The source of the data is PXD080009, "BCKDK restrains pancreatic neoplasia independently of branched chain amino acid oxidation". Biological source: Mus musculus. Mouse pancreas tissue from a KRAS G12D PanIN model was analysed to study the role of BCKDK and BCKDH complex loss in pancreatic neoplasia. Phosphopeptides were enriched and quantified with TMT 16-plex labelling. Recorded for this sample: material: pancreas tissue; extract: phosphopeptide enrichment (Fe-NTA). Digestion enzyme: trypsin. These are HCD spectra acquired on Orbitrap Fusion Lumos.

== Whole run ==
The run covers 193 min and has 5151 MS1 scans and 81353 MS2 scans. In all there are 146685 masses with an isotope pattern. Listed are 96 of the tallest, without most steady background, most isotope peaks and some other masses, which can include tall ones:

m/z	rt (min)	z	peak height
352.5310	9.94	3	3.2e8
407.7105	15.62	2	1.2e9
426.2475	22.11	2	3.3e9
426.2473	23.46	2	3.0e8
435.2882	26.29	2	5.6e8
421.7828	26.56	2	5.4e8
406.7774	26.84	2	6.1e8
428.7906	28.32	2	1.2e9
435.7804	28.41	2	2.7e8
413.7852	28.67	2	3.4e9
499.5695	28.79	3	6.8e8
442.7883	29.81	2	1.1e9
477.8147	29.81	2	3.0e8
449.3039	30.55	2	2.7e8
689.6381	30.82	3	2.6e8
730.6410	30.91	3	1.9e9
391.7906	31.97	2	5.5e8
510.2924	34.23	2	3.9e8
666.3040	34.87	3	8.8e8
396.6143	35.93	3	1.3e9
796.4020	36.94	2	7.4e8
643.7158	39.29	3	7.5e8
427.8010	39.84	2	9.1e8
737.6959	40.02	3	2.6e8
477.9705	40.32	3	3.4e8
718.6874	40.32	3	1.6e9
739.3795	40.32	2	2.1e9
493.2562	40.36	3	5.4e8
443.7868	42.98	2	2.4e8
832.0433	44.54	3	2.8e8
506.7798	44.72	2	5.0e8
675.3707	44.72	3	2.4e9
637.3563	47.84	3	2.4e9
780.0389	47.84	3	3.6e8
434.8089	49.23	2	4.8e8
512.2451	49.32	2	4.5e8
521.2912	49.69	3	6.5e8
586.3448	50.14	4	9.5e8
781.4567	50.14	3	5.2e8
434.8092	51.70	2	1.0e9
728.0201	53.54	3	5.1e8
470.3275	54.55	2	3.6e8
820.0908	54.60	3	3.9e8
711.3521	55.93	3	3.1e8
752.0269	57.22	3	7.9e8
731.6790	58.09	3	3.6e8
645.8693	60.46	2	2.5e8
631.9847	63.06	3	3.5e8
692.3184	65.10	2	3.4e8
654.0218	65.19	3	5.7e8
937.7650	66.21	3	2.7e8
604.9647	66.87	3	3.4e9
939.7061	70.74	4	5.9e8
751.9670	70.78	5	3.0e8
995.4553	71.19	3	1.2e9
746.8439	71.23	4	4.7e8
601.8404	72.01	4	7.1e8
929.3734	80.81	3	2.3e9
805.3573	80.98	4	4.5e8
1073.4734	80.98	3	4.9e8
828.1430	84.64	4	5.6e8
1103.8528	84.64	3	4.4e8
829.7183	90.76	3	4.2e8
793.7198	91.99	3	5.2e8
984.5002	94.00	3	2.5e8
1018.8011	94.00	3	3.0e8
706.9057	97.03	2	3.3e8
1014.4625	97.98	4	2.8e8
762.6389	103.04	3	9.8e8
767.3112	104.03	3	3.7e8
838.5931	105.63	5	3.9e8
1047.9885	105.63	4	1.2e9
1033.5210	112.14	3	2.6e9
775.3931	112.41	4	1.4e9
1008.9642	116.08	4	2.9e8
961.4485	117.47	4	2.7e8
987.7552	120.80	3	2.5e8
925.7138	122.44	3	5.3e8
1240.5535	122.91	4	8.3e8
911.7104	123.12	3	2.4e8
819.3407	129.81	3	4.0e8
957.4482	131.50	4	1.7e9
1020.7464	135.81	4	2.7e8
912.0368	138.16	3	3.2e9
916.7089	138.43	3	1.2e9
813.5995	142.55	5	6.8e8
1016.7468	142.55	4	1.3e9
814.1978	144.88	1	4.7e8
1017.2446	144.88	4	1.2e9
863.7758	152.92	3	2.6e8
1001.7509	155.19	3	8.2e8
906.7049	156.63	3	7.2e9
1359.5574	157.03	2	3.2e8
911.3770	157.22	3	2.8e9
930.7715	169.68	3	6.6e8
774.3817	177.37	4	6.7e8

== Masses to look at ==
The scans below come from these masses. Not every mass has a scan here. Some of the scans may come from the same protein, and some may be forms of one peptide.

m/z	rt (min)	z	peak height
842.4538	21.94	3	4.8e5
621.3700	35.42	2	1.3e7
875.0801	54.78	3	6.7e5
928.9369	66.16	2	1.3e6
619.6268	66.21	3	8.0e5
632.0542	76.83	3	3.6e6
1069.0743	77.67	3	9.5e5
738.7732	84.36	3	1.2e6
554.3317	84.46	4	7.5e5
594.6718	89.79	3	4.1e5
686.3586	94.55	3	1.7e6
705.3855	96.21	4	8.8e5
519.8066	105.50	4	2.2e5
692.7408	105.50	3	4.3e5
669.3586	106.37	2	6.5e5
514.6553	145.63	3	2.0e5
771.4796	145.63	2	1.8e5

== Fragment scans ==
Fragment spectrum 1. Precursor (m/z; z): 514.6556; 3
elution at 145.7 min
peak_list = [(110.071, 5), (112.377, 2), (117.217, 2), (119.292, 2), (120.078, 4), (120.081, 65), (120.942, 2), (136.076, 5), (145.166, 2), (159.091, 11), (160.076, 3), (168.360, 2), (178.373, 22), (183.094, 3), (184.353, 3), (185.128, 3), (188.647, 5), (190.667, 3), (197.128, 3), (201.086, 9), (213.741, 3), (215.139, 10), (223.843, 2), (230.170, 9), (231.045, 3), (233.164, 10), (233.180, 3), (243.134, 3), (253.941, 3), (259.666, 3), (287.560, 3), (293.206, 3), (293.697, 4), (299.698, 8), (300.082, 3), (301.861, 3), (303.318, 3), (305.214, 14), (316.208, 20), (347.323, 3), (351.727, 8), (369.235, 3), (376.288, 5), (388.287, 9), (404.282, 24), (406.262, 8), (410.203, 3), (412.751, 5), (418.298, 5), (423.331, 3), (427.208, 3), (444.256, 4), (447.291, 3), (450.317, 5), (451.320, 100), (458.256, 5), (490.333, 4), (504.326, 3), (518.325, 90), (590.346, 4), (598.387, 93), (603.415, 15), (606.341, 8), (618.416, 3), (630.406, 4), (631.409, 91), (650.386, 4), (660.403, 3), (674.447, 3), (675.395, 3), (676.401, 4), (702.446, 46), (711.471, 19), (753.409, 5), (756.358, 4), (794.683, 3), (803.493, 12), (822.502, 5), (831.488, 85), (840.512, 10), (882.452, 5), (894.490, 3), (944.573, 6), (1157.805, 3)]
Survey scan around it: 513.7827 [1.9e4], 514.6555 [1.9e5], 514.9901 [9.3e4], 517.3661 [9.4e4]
Likeliest peptide: (tmtpro)-VNLAELFK(tmtpro), high, 99%
From: Peroxiredoxin-5, mitochondrial (Prdx5, P99029)
Interpreted peaks: imm. F at 120.08; internal LA at 185.13; internal AE at 201.09; internal EL-CO at 215.14; internal EL at 243.13; y2++ at 299.70; whole tag at 305.21; a1 at 376.29; b1 at 404.28; y1 at 451.32; a2 at 490.33; b2 at 518.33; y2 at 598.39; a3 at 603.42; b3 at 631.41; a4 at 674.45; b4 at 702.45; y3 at 711.47; a5 at 803.49; y4-H2O at 822.50; b5 at 831.49; y4 at 840.51; b6 at 944.57

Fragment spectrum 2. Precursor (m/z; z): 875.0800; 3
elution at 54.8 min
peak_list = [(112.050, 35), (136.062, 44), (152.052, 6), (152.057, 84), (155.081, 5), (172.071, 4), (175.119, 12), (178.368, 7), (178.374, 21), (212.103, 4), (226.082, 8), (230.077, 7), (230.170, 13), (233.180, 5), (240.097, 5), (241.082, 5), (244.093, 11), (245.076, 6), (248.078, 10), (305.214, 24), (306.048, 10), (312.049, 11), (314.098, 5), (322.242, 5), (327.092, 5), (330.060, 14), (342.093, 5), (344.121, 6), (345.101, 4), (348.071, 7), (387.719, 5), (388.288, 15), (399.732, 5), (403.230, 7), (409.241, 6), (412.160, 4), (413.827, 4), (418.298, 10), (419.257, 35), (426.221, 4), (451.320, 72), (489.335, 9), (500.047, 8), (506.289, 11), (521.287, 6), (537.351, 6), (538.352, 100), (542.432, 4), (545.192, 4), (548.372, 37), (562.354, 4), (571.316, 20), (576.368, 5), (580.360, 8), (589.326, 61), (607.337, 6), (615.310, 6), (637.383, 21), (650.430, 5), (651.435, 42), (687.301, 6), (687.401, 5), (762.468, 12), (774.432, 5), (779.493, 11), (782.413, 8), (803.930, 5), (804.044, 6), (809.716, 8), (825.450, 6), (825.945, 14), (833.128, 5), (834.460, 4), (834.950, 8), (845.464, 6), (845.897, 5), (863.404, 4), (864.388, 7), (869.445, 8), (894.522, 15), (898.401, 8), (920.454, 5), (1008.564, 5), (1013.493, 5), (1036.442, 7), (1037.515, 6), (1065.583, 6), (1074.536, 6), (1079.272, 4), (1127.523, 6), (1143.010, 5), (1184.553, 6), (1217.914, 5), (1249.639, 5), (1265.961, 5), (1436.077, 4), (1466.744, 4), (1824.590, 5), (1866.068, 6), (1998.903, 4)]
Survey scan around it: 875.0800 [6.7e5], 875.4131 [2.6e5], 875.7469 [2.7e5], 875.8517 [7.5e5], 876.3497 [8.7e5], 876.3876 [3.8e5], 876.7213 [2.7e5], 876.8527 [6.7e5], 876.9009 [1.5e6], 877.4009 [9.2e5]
Likeliest peptide: (tmtpro)-NST(ph)PNSSGGGGGGSGGNDQLSK(tmtpro), fairly high, 85%; else (tmtpro)-NSTPNS(ph)SGGGGGGSGGNDQLSK(tmtpro), very low, 5%
Same sequence; the site is what is uncertain.
From: RNA-binding motif, single-stranded-interacting protein 2 (Rbms2, Q8VC70)
Interpreted peaks (first sequence): internal GGG at 172.07; whole tag at 305.21; internal GGND at 344.12; b1 at 419.26; y1 at 451.32; b2 at 506.29; y2 at 538.35; b3-H3PO4 at 589.33; y3 at 651.44; b3 at 687.30; y4-NH3 at 762.47; y4 at 779.49; y5 at 894.52; b5 at 898.40; y6 at 1008.56; y7 at 1065.58; y10-NH3 at 1249.64

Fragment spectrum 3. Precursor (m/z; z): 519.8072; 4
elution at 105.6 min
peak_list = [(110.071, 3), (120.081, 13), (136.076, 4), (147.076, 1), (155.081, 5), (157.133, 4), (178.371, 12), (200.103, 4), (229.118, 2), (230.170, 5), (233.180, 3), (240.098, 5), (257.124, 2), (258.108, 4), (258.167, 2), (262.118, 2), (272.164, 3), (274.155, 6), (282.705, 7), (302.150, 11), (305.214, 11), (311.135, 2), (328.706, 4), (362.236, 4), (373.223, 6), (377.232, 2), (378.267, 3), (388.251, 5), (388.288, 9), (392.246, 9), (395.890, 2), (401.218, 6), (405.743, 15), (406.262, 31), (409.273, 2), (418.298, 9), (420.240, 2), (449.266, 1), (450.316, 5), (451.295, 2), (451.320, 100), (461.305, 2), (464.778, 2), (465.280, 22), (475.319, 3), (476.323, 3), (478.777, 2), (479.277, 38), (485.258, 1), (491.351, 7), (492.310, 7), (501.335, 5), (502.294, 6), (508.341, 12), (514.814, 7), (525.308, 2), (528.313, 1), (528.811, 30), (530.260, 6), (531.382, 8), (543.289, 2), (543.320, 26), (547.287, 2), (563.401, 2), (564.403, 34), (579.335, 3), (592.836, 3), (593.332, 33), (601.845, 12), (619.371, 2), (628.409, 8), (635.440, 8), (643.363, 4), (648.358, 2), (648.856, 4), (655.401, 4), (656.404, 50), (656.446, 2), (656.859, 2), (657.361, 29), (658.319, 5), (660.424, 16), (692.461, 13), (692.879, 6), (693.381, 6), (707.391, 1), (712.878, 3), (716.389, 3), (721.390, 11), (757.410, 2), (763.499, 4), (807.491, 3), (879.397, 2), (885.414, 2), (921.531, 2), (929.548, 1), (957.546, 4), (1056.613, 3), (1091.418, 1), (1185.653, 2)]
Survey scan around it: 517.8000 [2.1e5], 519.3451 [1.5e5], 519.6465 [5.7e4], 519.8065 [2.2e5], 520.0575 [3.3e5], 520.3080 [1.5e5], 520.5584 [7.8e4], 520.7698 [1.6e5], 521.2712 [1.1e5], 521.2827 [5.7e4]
Likeliest peptide: (tmtpro)-THLPGFVEQAGALK(tmtpro), high, 99%
From: Peroxiredoxin-5, mitochondrial (Prdx5, P99029)
Interpreted peaks: imm. H at 110.07; imm. F at 120.08; internal PG at 155.08; internal QA at 200.10; internal VE at 229.12; internal EQ-H2O at 240.10; internal QAG at 257.12; internal EQ at 258.11; b2++ at 272.16; y2++ at 282.71; internal PGF at 302.15; whole tag at 305.21; b3++ at 328.71; b4++ at 377.23; a1 at 378.27; internal PGFV at 401.22; b5++ at 405.74; b1 at 406.26; y1 at 451.32; b6++ at 479.28; y7-NH3++ at 502.29; b2-H2O at 525.31; b7++ at 528.81; internal PGFVE at 530.26; b2 at 543.32; y2 at 564.40; b8++ at 593.33; a3 at 628.41; y3 at 635.44; b9-H2O++ at 648.36; b3 at 656.40; b9++ at 657.36; internal PGFVEQ at 658.32; y4 at 692.46; b10++ at 692.88; b10++ M+1 at 693.38; b11-NH3++ at 712.88; b11++ at 721.39; y5 at 763.50; a6 at 929.55; b6 at 957.55; b7 at 1056.61; b8 at 1185.65

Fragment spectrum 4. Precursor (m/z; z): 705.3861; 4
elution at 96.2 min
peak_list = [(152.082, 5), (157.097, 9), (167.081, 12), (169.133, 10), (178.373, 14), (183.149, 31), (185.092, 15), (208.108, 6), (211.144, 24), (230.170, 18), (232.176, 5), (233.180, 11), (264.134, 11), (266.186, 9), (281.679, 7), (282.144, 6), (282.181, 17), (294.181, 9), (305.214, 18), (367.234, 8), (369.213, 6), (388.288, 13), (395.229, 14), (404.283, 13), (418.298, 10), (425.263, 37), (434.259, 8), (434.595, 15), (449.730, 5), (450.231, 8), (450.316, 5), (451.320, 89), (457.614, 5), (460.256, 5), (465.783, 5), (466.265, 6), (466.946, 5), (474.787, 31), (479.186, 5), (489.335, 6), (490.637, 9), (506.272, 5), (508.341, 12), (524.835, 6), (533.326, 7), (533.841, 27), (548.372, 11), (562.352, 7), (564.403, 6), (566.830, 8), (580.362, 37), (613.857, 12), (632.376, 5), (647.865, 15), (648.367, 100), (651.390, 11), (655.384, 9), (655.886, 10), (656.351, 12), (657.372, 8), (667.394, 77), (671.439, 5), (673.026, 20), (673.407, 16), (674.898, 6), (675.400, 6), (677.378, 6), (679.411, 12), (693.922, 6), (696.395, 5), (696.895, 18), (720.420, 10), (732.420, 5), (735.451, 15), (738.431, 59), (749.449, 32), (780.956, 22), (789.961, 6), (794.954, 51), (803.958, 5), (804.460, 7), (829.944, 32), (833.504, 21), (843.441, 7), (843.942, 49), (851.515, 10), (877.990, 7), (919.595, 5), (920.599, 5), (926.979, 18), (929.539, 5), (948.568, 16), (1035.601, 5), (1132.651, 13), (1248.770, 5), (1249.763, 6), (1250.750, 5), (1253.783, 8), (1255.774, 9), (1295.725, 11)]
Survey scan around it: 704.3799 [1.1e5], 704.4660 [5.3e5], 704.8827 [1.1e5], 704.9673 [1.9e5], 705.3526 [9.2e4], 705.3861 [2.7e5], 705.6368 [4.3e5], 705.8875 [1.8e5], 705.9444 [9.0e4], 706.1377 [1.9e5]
Likeliest peptide: (tmtpro)-VETK(tmtpro)C(cam)S(ph)PPVPSPLASEK(tmtpro), high, 98%
From: Ubiquitin carboxyl-terminal hydrolase 10 (Usp10, P52479)
Interpreted peaks: internal PS-CO at 157.10; internal PS-H2O at 167.08; internal PL-CO at 183.15; internal PS at 185.09; internal PL at 211.14; internal PSP-H2O at 264.13; y2-H2O++ at 281.68; internal PSP at 282.14; internal PLA at 282.18; internal PPV at 294.18; whole tag at 305.21; internal SPLA at 369.21; internal PSPL at 395.23; b1 at 404.28; y1 at 451.32; y6-H2O++ at 465.78; internal PSPLA at 466.27; y6++ at 474.79; b4-H2O++ at 524.84; b2 at 533.33; b4++ at 533.84; y2-H2O at 562.35; y8++ at 566.83; y2 at 580.36; b5++ at 613.86; b6-H3PO4++ at 648.37; y10-H2O++ at 655.89; y3 at 667.39; b7-H3PO4++ at 696.90; y4-H2O at 720.42; y4 at 738.43; b9-H3PO4++ at 794.95; y5-H2O at 833.50; b9++ at 843.94; y5 at 851.52; b11-H2O++ at 926.98; y6 at 948.57; y7 at 1035.60; y8 at 1132.65; b6-H3PO4 at 1295.73

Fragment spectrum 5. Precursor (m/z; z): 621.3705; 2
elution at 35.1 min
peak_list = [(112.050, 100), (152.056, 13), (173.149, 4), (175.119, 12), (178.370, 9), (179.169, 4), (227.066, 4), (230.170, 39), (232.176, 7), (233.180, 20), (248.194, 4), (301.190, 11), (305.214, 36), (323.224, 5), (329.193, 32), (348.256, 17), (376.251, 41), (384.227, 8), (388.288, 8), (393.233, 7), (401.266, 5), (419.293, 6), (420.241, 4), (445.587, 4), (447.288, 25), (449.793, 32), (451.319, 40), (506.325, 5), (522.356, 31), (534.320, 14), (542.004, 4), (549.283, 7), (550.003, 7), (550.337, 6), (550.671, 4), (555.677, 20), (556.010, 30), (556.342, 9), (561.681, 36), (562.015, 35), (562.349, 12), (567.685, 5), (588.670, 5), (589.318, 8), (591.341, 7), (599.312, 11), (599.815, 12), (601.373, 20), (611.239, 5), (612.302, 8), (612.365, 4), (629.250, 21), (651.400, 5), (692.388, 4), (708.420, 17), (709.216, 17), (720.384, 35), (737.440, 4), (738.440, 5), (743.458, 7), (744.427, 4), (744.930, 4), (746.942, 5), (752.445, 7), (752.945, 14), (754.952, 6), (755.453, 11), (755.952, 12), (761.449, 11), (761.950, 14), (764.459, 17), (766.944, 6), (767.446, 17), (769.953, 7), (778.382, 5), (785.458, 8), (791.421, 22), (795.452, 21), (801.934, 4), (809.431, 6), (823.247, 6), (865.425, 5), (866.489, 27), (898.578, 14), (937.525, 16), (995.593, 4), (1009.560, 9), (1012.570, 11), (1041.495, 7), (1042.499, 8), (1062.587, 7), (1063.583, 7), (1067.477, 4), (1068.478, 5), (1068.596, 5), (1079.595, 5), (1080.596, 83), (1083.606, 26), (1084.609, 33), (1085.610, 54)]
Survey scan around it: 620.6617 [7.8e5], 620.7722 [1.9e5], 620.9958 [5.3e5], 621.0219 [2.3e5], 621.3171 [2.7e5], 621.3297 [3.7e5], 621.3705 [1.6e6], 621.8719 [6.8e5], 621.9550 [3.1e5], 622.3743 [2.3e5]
Likeliest peptide: (tmtpro)-AASGEAK(tmtpro), medium, 80%; else another sequence or form, very low, 20%
Interpreted peaks: whole tag at 305.21; a1 at 348.26; b1 at 376.25; a2 at 419.29; b2 at 447.29; y1 at 451.32; a3 at 506.33; y2 at 522.36; b3 at 534.32; b4 at 591.34; precursor-H2O++ at 612.37; y3 at 651.40; a5 at 692.39; y4 at 708.42; b5 at 720.38; b6 at 791.42; y5 at 795.45; y6 at 866.49

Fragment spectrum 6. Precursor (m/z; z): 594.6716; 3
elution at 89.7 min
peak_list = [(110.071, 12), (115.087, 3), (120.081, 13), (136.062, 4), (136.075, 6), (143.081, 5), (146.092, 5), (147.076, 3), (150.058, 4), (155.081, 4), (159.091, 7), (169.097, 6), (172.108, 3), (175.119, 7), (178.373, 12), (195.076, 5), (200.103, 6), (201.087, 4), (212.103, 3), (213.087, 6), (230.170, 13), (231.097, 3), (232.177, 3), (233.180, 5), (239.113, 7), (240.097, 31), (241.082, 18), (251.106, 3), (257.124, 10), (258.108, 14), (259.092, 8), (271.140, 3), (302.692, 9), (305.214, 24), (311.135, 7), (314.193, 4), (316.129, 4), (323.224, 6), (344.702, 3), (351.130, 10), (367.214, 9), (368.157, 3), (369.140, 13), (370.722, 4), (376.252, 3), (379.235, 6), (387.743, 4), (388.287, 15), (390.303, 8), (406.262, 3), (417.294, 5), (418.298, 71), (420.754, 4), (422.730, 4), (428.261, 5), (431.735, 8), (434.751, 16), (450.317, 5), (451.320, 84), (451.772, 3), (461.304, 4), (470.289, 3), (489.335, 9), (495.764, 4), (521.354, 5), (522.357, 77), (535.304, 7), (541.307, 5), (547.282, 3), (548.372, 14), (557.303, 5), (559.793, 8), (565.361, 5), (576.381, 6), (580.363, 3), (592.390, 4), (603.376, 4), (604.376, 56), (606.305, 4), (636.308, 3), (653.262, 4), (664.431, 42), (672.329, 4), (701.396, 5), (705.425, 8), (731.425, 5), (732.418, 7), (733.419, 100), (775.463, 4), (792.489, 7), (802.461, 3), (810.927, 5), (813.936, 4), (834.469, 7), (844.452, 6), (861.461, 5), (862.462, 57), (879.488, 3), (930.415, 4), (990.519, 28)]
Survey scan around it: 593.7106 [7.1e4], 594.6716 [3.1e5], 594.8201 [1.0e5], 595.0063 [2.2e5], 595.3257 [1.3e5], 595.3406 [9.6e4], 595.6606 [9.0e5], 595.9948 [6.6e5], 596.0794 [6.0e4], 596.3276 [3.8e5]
Likeliest peptide: (tmtpro)-LWEEQQAAAK(tmtpro), high, 99%
From: Glucosidase 2 subunit beta (Prkcsh, O08795)
Interpreted peaks: internal AA-CO at 115.09; internal AA at 143.08; imm. W at 159.09; internal QA-CO at 172.11; internal QA at 200.10; internal EE-CO at 231.10; internal EQ-H2O at 240.10; internal EE-H2O at 241.08; internal QQ at 257.12; internal EQ at 258.11; internal EE at 259.09; internal QAA at 271.14; whole tag at 305.21; internal WE at 316.13; a1 at 390.30; b1 at 418.30; y1 at 451.32; y2 at 522.36; a2 at 576.38; b2 at 604.38; y4 at 664.43; a3 at 705.43; b3 at 733.42; y5-NH3 at 775.46; y5 at 792.49; a4 at 834.47; b4-H2O at 844.45; b4 at 862.46; b5 at 990.52

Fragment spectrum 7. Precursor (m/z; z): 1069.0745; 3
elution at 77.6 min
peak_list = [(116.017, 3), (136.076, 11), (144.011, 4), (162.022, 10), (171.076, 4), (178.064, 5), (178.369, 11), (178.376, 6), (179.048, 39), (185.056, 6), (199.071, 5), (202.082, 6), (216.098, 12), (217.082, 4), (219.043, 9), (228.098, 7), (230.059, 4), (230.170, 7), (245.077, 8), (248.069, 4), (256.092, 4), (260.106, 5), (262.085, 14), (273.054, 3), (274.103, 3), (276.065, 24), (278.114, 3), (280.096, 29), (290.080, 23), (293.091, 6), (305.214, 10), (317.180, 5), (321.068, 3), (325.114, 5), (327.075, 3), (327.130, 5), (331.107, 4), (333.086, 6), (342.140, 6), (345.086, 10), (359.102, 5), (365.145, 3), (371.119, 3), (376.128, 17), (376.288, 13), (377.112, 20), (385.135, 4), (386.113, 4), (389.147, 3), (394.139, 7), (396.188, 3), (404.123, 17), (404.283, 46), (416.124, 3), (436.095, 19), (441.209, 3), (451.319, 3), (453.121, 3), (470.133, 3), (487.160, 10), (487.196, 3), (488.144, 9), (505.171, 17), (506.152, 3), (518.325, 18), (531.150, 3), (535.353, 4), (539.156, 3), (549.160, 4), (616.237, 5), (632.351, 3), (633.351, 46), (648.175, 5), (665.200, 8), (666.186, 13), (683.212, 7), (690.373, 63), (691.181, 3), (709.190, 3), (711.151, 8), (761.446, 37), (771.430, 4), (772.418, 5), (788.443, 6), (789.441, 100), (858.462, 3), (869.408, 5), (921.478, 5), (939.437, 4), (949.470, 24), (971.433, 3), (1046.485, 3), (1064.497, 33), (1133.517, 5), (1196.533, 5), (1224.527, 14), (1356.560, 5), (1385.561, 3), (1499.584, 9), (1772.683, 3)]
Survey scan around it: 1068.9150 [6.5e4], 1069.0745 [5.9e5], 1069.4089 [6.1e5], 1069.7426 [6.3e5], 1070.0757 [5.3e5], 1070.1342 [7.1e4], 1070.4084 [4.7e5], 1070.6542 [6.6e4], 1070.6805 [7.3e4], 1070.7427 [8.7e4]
Likeliest peptide: (tmtpro)-VNDGVC(cam)DC(cam)C(cam)DGTDEYNSGTVC(cam)ENTC(cam), high, 99%
From: Glucosidase 2 subunit beta (Prkcsh, O08795)
Interpreted peaks: imm. Y at 136.08; y1 at 179.05; internal TD-H2O at 199.07; internal NS at 202.08; internal NT at 216.10; internal TD at 217.08; internal DE at 245.08; internal C(cam)D-CO at 248.07; internal DGT-H2O at 256.09; internal VC(cam) at 260.11; y2-H2O at 262.09; internal DGT at 274.10; internal C(cam)D at 276.07; internal YN at 278.11; y2 at 280.10; internal C(cam)E at 290.08; whole tag at 305.21; internal C(cam)C(cam) at 321.07; internal C(cam)DG at 333.09; internal YNS at 365.15; y3-H2O at 376.13; a1 at 376.29; y3-NH3 at 377.11; internal C(cam)EN-H2O at 386.11; internal VC(cam)E at 389.15; y3 at 394.14; internal C(cam)EN at 404.12; b1 at 404.28; internal C(cam)DC(cam) at 436.10; y4-H2O at 505.17; y4-NH3 at 506.15; b2 at 518.33; b3 at 633.35; y5-H2O at 665.20; y5-NH3 at 666.19; y5 at 683.21; b4 at 690.37; a5 at 761.45; b5-H2O at 771.43; b5-NH3 at 772.42; b5 at 789.44; a6 at 921.48; b6 at 949.47; b7-H2O at 1046.49; b7 at 1064.50; a8 at 1196.53; b8 at 1224.53; b10 at 1499.58; b13 at 1772.68

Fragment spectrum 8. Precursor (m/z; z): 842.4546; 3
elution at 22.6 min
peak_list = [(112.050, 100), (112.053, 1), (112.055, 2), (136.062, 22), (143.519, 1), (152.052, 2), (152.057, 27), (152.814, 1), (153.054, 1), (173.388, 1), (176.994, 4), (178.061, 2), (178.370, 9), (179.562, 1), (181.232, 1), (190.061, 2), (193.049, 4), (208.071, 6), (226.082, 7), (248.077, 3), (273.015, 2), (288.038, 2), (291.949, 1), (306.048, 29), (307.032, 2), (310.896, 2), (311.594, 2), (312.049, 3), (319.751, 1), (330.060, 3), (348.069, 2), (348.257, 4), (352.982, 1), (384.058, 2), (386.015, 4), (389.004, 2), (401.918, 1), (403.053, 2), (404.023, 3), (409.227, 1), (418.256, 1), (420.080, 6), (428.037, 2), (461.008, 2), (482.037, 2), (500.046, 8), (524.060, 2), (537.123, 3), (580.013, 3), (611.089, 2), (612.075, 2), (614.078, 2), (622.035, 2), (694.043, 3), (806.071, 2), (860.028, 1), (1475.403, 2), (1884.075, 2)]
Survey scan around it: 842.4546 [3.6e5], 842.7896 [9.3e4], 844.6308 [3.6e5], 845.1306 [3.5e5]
Likeliest peptide: not identified

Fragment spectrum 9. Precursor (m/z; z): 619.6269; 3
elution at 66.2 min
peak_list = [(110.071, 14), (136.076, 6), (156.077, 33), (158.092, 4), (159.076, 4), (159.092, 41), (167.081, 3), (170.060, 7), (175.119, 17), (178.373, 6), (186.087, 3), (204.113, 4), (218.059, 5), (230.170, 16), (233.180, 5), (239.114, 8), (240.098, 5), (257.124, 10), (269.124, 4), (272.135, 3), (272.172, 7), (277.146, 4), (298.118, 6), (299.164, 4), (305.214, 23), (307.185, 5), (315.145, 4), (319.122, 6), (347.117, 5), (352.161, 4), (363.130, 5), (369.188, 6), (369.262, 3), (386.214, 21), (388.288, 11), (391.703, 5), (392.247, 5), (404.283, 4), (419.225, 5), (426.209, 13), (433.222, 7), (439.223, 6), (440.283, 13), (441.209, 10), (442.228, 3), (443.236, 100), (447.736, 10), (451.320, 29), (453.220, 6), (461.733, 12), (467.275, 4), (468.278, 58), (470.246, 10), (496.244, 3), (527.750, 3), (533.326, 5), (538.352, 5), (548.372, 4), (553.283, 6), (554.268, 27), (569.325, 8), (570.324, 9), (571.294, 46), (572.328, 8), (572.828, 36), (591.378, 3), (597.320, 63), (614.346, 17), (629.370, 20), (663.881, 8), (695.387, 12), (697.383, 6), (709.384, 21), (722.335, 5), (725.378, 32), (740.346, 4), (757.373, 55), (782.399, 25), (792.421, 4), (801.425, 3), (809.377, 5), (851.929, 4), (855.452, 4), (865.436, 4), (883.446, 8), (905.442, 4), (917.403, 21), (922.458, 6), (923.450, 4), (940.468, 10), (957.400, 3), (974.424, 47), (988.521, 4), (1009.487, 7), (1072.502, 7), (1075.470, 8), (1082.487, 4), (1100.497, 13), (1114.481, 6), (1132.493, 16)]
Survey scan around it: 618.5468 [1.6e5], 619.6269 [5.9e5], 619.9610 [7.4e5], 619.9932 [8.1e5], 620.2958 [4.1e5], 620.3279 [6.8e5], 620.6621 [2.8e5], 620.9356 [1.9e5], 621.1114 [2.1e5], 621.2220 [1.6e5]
Likeliest peptide: (tmtpro)-YEQGTGC(cam)WQGPNR, high, 99%
From: Glucosidase 2 subunit beta (Prkcsh, O08795)
Interpreted peaks: imm. Y at 136.08; y1-NH3 at 158.09; internal GT at 159.08; imm. W at 159.09; y1 at 175.12; internal QG at 186.09; internal GC(cam) at 218.06; internal GPN at 269.12; y2-NH3 at 272.14; whole tag at 305.21; internal WQ at 315.15; internal C(cam)W-CO at 319.12; internal C(cam)W at 347.12; y3-NH3 at 369.19; y3 at 386.21; y4-NH3 at 426.21; a1 at 440.28; y4 at 443.24; b1 at 468.28; y5-NH3 at 554.27; a2 at 569.33; y5 at 571.29; b2 at 597.32; a3 at 697.38; b3 at 725.38; y6-NH3 at 740.35; y6 at 757.37; b4 at 782.40; a5 at 855.45; b5-H2O at 865.44; b5 at 883.45; y7 at 917.40; b6-H2O at 922.46; b6-NH3 at 923.45; b6 at 940.47; y8-NH3 at 957.40; y8 at 974.42; a7 at 1072.50; y9 at 1075.47; b7-H2O at 1082.49; b7 at 1100.50; y10-H2O at 1114.48; y10 at 1132.49

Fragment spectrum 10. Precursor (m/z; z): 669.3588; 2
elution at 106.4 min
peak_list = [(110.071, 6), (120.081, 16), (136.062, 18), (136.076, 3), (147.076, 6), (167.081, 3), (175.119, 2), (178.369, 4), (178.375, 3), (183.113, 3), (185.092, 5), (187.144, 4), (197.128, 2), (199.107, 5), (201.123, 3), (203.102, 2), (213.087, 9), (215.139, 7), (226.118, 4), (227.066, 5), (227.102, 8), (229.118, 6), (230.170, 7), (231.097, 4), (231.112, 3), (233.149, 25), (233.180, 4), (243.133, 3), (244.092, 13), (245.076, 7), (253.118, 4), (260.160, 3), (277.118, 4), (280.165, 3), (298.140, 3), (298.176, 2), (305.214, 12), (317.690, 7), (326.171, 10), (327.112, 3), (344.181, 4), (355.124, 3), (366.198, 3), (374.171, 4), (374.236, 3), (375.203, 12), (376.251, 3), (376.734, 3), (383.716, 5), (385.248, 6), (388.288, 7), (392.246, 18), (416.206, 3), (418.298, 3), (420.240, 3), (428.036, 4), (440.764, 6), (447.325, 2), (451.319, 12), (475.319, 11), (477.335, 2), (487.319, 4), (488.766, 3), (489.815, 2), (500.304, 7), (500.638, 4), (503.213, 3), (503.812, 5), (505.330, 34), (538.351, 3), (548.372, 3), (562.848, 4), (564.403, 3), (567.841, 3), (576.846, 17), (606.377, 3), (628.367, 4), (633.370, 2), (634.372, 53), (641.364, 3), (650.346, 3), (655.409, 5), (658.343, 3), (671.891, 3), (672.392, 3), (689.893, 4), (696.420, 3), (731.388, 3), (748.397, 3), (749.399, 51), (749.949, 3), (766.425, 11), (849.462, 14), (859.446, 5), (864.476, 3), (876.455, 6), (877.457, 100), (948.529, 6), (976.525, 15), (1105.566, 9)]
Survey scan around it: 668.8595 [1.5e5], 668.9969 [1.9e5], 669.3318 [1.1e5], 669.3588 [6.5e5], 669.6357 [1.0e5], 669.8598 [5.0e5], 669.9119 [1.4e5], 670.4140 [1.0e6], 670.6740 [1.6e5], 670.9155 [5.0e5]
Likeliest peptide: (tmtpro)-SLEDQVETL, high, 99%
From: Glucosidase 2 subunit beta (Prkcsh, O08795)
Interpreted peaks: internal VE-CO at 201.12; internal ET-CO at 203.10; internal ET-H2O at 213.09; y2-H2O at 215.14; internal ED-H2O at 227.07; internal VE at 229.12; internal ET at 231.10; y2 at 233.15; internal LE at 243.13; internal DQ at 244.09; internal ED at 245.08; whole tag at 305.21; y3-H2O at 344.18; b1 at 392.25; a2 at 477.34; b2-H2O at 487.32; b2 at 505.33; a3 at 606.38; b3 at 634.37; b4-H2O at 731.39; b4 at 749.40; a5 at 849.46; b5-H2O at 859.45; b5 at 877.46; a6 at 948.53; b6 at 976.53; b7 at 1105.57

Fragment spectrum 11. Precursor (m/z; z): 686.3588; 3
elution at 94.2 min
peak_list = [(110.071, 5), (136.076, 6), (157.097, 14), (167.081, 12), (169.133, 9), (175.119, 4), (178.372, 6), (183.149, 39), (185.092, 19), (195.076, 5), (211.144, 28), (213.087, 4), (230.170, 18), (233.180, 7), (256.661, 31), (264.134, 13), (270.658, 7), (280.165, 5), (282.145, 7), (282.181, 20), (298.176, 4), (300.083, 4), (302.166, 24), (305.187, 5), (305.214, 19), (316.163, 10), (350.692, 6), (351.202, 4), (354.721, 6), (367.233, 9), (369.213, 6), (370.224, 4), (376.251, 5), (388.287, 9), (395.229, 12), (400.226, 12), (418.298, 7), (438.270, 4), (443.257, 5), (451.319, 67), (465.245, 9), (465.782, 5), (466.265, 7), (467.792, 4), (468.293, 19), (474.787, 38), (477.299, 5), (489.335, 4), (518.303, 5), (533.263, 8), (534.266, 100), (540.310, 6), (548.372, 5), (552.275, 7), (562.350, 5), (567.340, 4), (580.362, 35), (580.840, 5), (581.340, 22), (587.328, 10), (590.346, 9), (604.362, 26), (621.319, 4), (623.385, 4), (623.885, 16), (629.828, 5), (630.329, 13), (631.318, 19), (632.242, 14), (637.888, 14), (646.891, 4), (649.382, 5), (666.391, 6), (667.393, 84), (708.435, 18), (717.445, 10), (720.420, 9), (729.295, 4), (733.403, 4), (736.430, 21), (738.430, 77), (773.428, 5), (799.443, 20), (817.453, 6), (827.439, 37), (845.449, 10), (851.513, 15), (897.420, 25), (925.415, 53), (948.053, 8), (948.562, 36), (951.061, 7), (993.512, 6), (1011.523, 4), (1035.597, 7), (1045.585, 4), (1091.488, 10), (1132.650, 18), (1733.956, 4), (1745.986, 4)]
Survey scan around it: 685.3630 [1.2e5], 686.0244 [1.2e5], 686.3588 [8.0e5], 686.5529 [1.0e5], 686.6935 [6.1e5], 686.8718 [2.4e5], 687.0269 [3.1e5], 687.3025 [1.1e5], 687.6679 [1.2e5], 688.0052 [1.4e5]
Relative to scan 4, this peptide measures about 761.46 Da lighter. Recurring here: scan 4's y2, y3, y4, y5, y6, y6++, y7 and y8.
Likeliest peptide: (tmtpro)-C(cam)S(ph)PPVPSPLASEK(tmtpro), high, 99%
From: Ubiquitin carboxyl-terminal hydrolase 10 (Usp10, P52479)
Interpreted peaks: internal PS-CO at 157.10; internal PS-H2O at 167.08; internal PL-CO at 183.15; internal PS at 185.09; internal PL at 211.14; internal PSP-H2O at 264.13; internal SPL-H2O at 280.17; internal PSP at 282.15; internal PLA at 282.18; internal SPL at 298.18; whole tag at 305.21; internal SPLA at 369.21; internal PSPL at 395.23; y1 at 451.32; b1 at 465.25; y6-H2O++ at 465.78; internal PSPLA at 466.27; y6++ at 474.79; y7++ at 518.30; b2-H3PO4 at 534.27; y2-H2O at 562.35; y2 at 580.36; b3-H3PO4 at 631.32; b2 at 632.24; y3-H2O at 649.38; y3 at 667.39; y4-H2O at 720.42; b3 at 729.30; y4 at 738.43; b5-H3PO4 at 827.44; y5 at 851.51; a5 at 897.42; b5 at 925.42; y6 at 948.56; b7-H3PO4 at 1011.52; y7 at 1035.60; b7-H2O at 1091.49; y8 at 1132.65

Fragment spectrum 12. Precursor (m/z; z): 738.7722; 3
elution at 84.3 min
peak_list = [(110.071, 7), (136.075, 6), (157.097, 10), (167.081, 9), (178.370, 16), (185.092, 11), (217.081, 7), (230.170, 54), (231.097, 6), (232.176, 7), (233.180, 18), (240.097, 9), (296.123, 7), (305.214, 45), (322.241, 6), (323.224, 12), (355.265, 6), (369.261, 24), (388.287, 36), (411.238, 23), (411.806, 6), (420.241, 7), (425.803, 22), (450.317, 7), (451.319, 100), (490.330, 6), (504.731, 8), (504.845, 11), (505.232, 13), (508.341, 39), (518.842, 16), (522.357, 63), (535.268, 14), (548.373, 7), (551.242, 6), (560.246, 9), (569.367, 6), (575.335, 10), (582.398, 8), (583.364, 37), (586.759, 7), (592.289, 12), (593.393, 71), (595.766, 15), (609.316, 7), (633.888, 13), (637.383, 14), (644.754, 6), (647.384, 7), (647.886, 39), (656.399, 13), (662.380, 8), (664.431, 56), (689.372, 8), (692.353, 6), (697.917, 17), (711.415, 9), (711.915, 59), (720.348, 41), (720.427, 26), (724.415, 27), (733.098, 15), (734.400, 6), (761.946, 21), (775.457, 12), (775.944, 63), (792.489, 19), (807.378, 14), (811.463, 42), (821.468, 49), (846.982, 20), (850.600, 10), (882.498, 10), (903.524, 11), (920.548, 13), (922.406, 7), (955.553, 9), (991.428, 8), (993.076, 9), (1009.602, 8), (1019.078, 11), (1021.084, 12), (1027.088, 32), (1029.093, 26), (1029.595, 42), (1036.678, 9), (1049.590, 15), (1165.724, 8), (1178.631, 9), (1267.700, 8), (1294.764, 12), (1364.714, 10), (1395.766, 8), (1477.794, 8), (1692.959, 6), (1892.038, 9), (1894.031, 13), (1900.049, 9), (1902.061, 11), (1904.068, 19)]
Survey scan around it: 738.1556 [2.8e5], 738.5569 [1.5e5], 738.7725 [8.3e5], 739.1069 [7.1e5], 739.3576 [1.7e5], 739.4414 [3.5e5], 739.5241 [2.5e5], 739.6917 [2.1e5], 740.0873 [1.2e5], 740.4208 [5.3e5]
Relative to scan 6, the neutral mass is about 432.30 Da heavier. Recurring here: scan 6's y1, y2, y4 and y5. Moved by the same mass: scan 6's b1 to 850.60 (b2 here), b2 to 1036.68 (b3 here), b3 to 1165.72 (b4 here), b4 to 1294.76 (b5 here).
Likeliest peptide: (tmtpro)-K(tmtpro)LWEEQQAAAK(tmtpro), high, 99%
From: Glucosidase 2 subunit beta (Prkcsh, O08795)
Interpreted peaks: whole tag at 305.21; b1++ at 369.26; b2++ at 425.80; y1 at 451.32; b3++ at 518.84; y2 at 522.36; b4++ at 583.36; y3 at 593.39; b5++ at 647.89; y4 at 664.43; b6++ at 711.92; precursor-NH3+++ at 733.10; y5-NH3 at 775.46; b7++ at 775.94; y5 at 792.49; b8++ at 811.46; b9++ at 846.98; b2 at 850.60; b10++ at 882.50; y6-NH3 at 903.52; y6 at 920.55; b3 at 1036.68; y7 at 1049.59; b4 at 1165.72; y8 at 1178.63; b5 at 1294.76; y9 at 1364.71; y10 at 1477.79; b9 at 1692.96

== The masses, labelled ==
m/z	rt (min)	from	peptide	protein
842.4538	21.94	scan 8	no label	-
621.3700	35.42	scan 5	(tmtpro)-AASGEAK(tmtpro) (uncertain)	-
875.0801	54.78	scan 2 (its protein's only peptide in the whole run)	(tmtpro)-NST(ph)PNSSGGGGGGSGGNDQLSK(tmtpro) (site uncertain)	Rbms2 (rests on one peptide)
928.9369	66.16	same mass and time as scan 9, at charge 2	(tmtpro)-YEQGTGC(cam)WQGPNR	Prkcsh
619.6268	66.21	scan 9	(tmtpro)-YEQGTGC(cam)WQGPNR	Prkcsh
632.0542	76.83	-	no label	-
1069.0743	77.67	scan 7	(tmtpro)-VNDGVC(cam)DC(cam)C(cam)DGTDEYNSGTVC(cam)ENTC(cam)	Prkcsh
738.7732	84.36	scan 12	(tmtpro)-K(tmtpro)LWEEQQAAAK(tmtpro)	Prkcsh
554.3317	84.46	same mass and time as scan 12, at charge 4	(tmtpro)-K(tmtpro)LWEEQQAAAK(tmtpro)	Prkcsh
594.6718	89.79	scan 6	(tmtpro)-LWEEQQAAAK(tmtpro)	Prkcsh
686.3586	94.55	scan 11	(tmtpro)-C(cam)S(ph)PPVPSPLASEK(tmtpro)	Usp10
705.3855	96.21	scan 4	(tmtpro)-VETK(tmtpro)C(cam)S(ph)PPVPSPLASEK(tmtpro)	Usp10
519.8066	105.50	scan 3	(tmtpro)-THLPGFVEQAGALK(tmtpro)	Prdx5
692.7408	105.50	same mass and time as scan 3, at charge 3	(tmtpro)-THLPGFVEQAGALK(tmtpro)	Prdx5
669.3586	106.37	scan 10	(tmtpro)-SLEDQVETL	Prkcsh
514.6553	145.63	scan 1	(tmtpro)-VNLAELFK(tmtpro)	Prdx5
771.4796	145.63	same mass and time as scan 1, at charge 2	(tmtpro)-VNLAELFK(tmtpro)	Prdx5

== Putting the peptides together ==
- Scans 1 and 3: 2 peptides of Peroxiredoxin-5, mitochondrial (Prdx5, P99029). These scans cover residues 72-79 and 99-112 of its 210 residues.
- Scans 4 and 11: 2 peptides of Ubiquitin carboxyl-terminal hydrolase 10 (Usp10, P52479). These scans cover residues 354-370 of its 792 residues.
- Scans 6, 7, 9, 10 and 12: 5 peptides of Glucosidase 2 subunit beta (Prkcsh, O08795). These scans cover residues 92-116, 168-176, 196-206 and 458-470 of its 521 residues.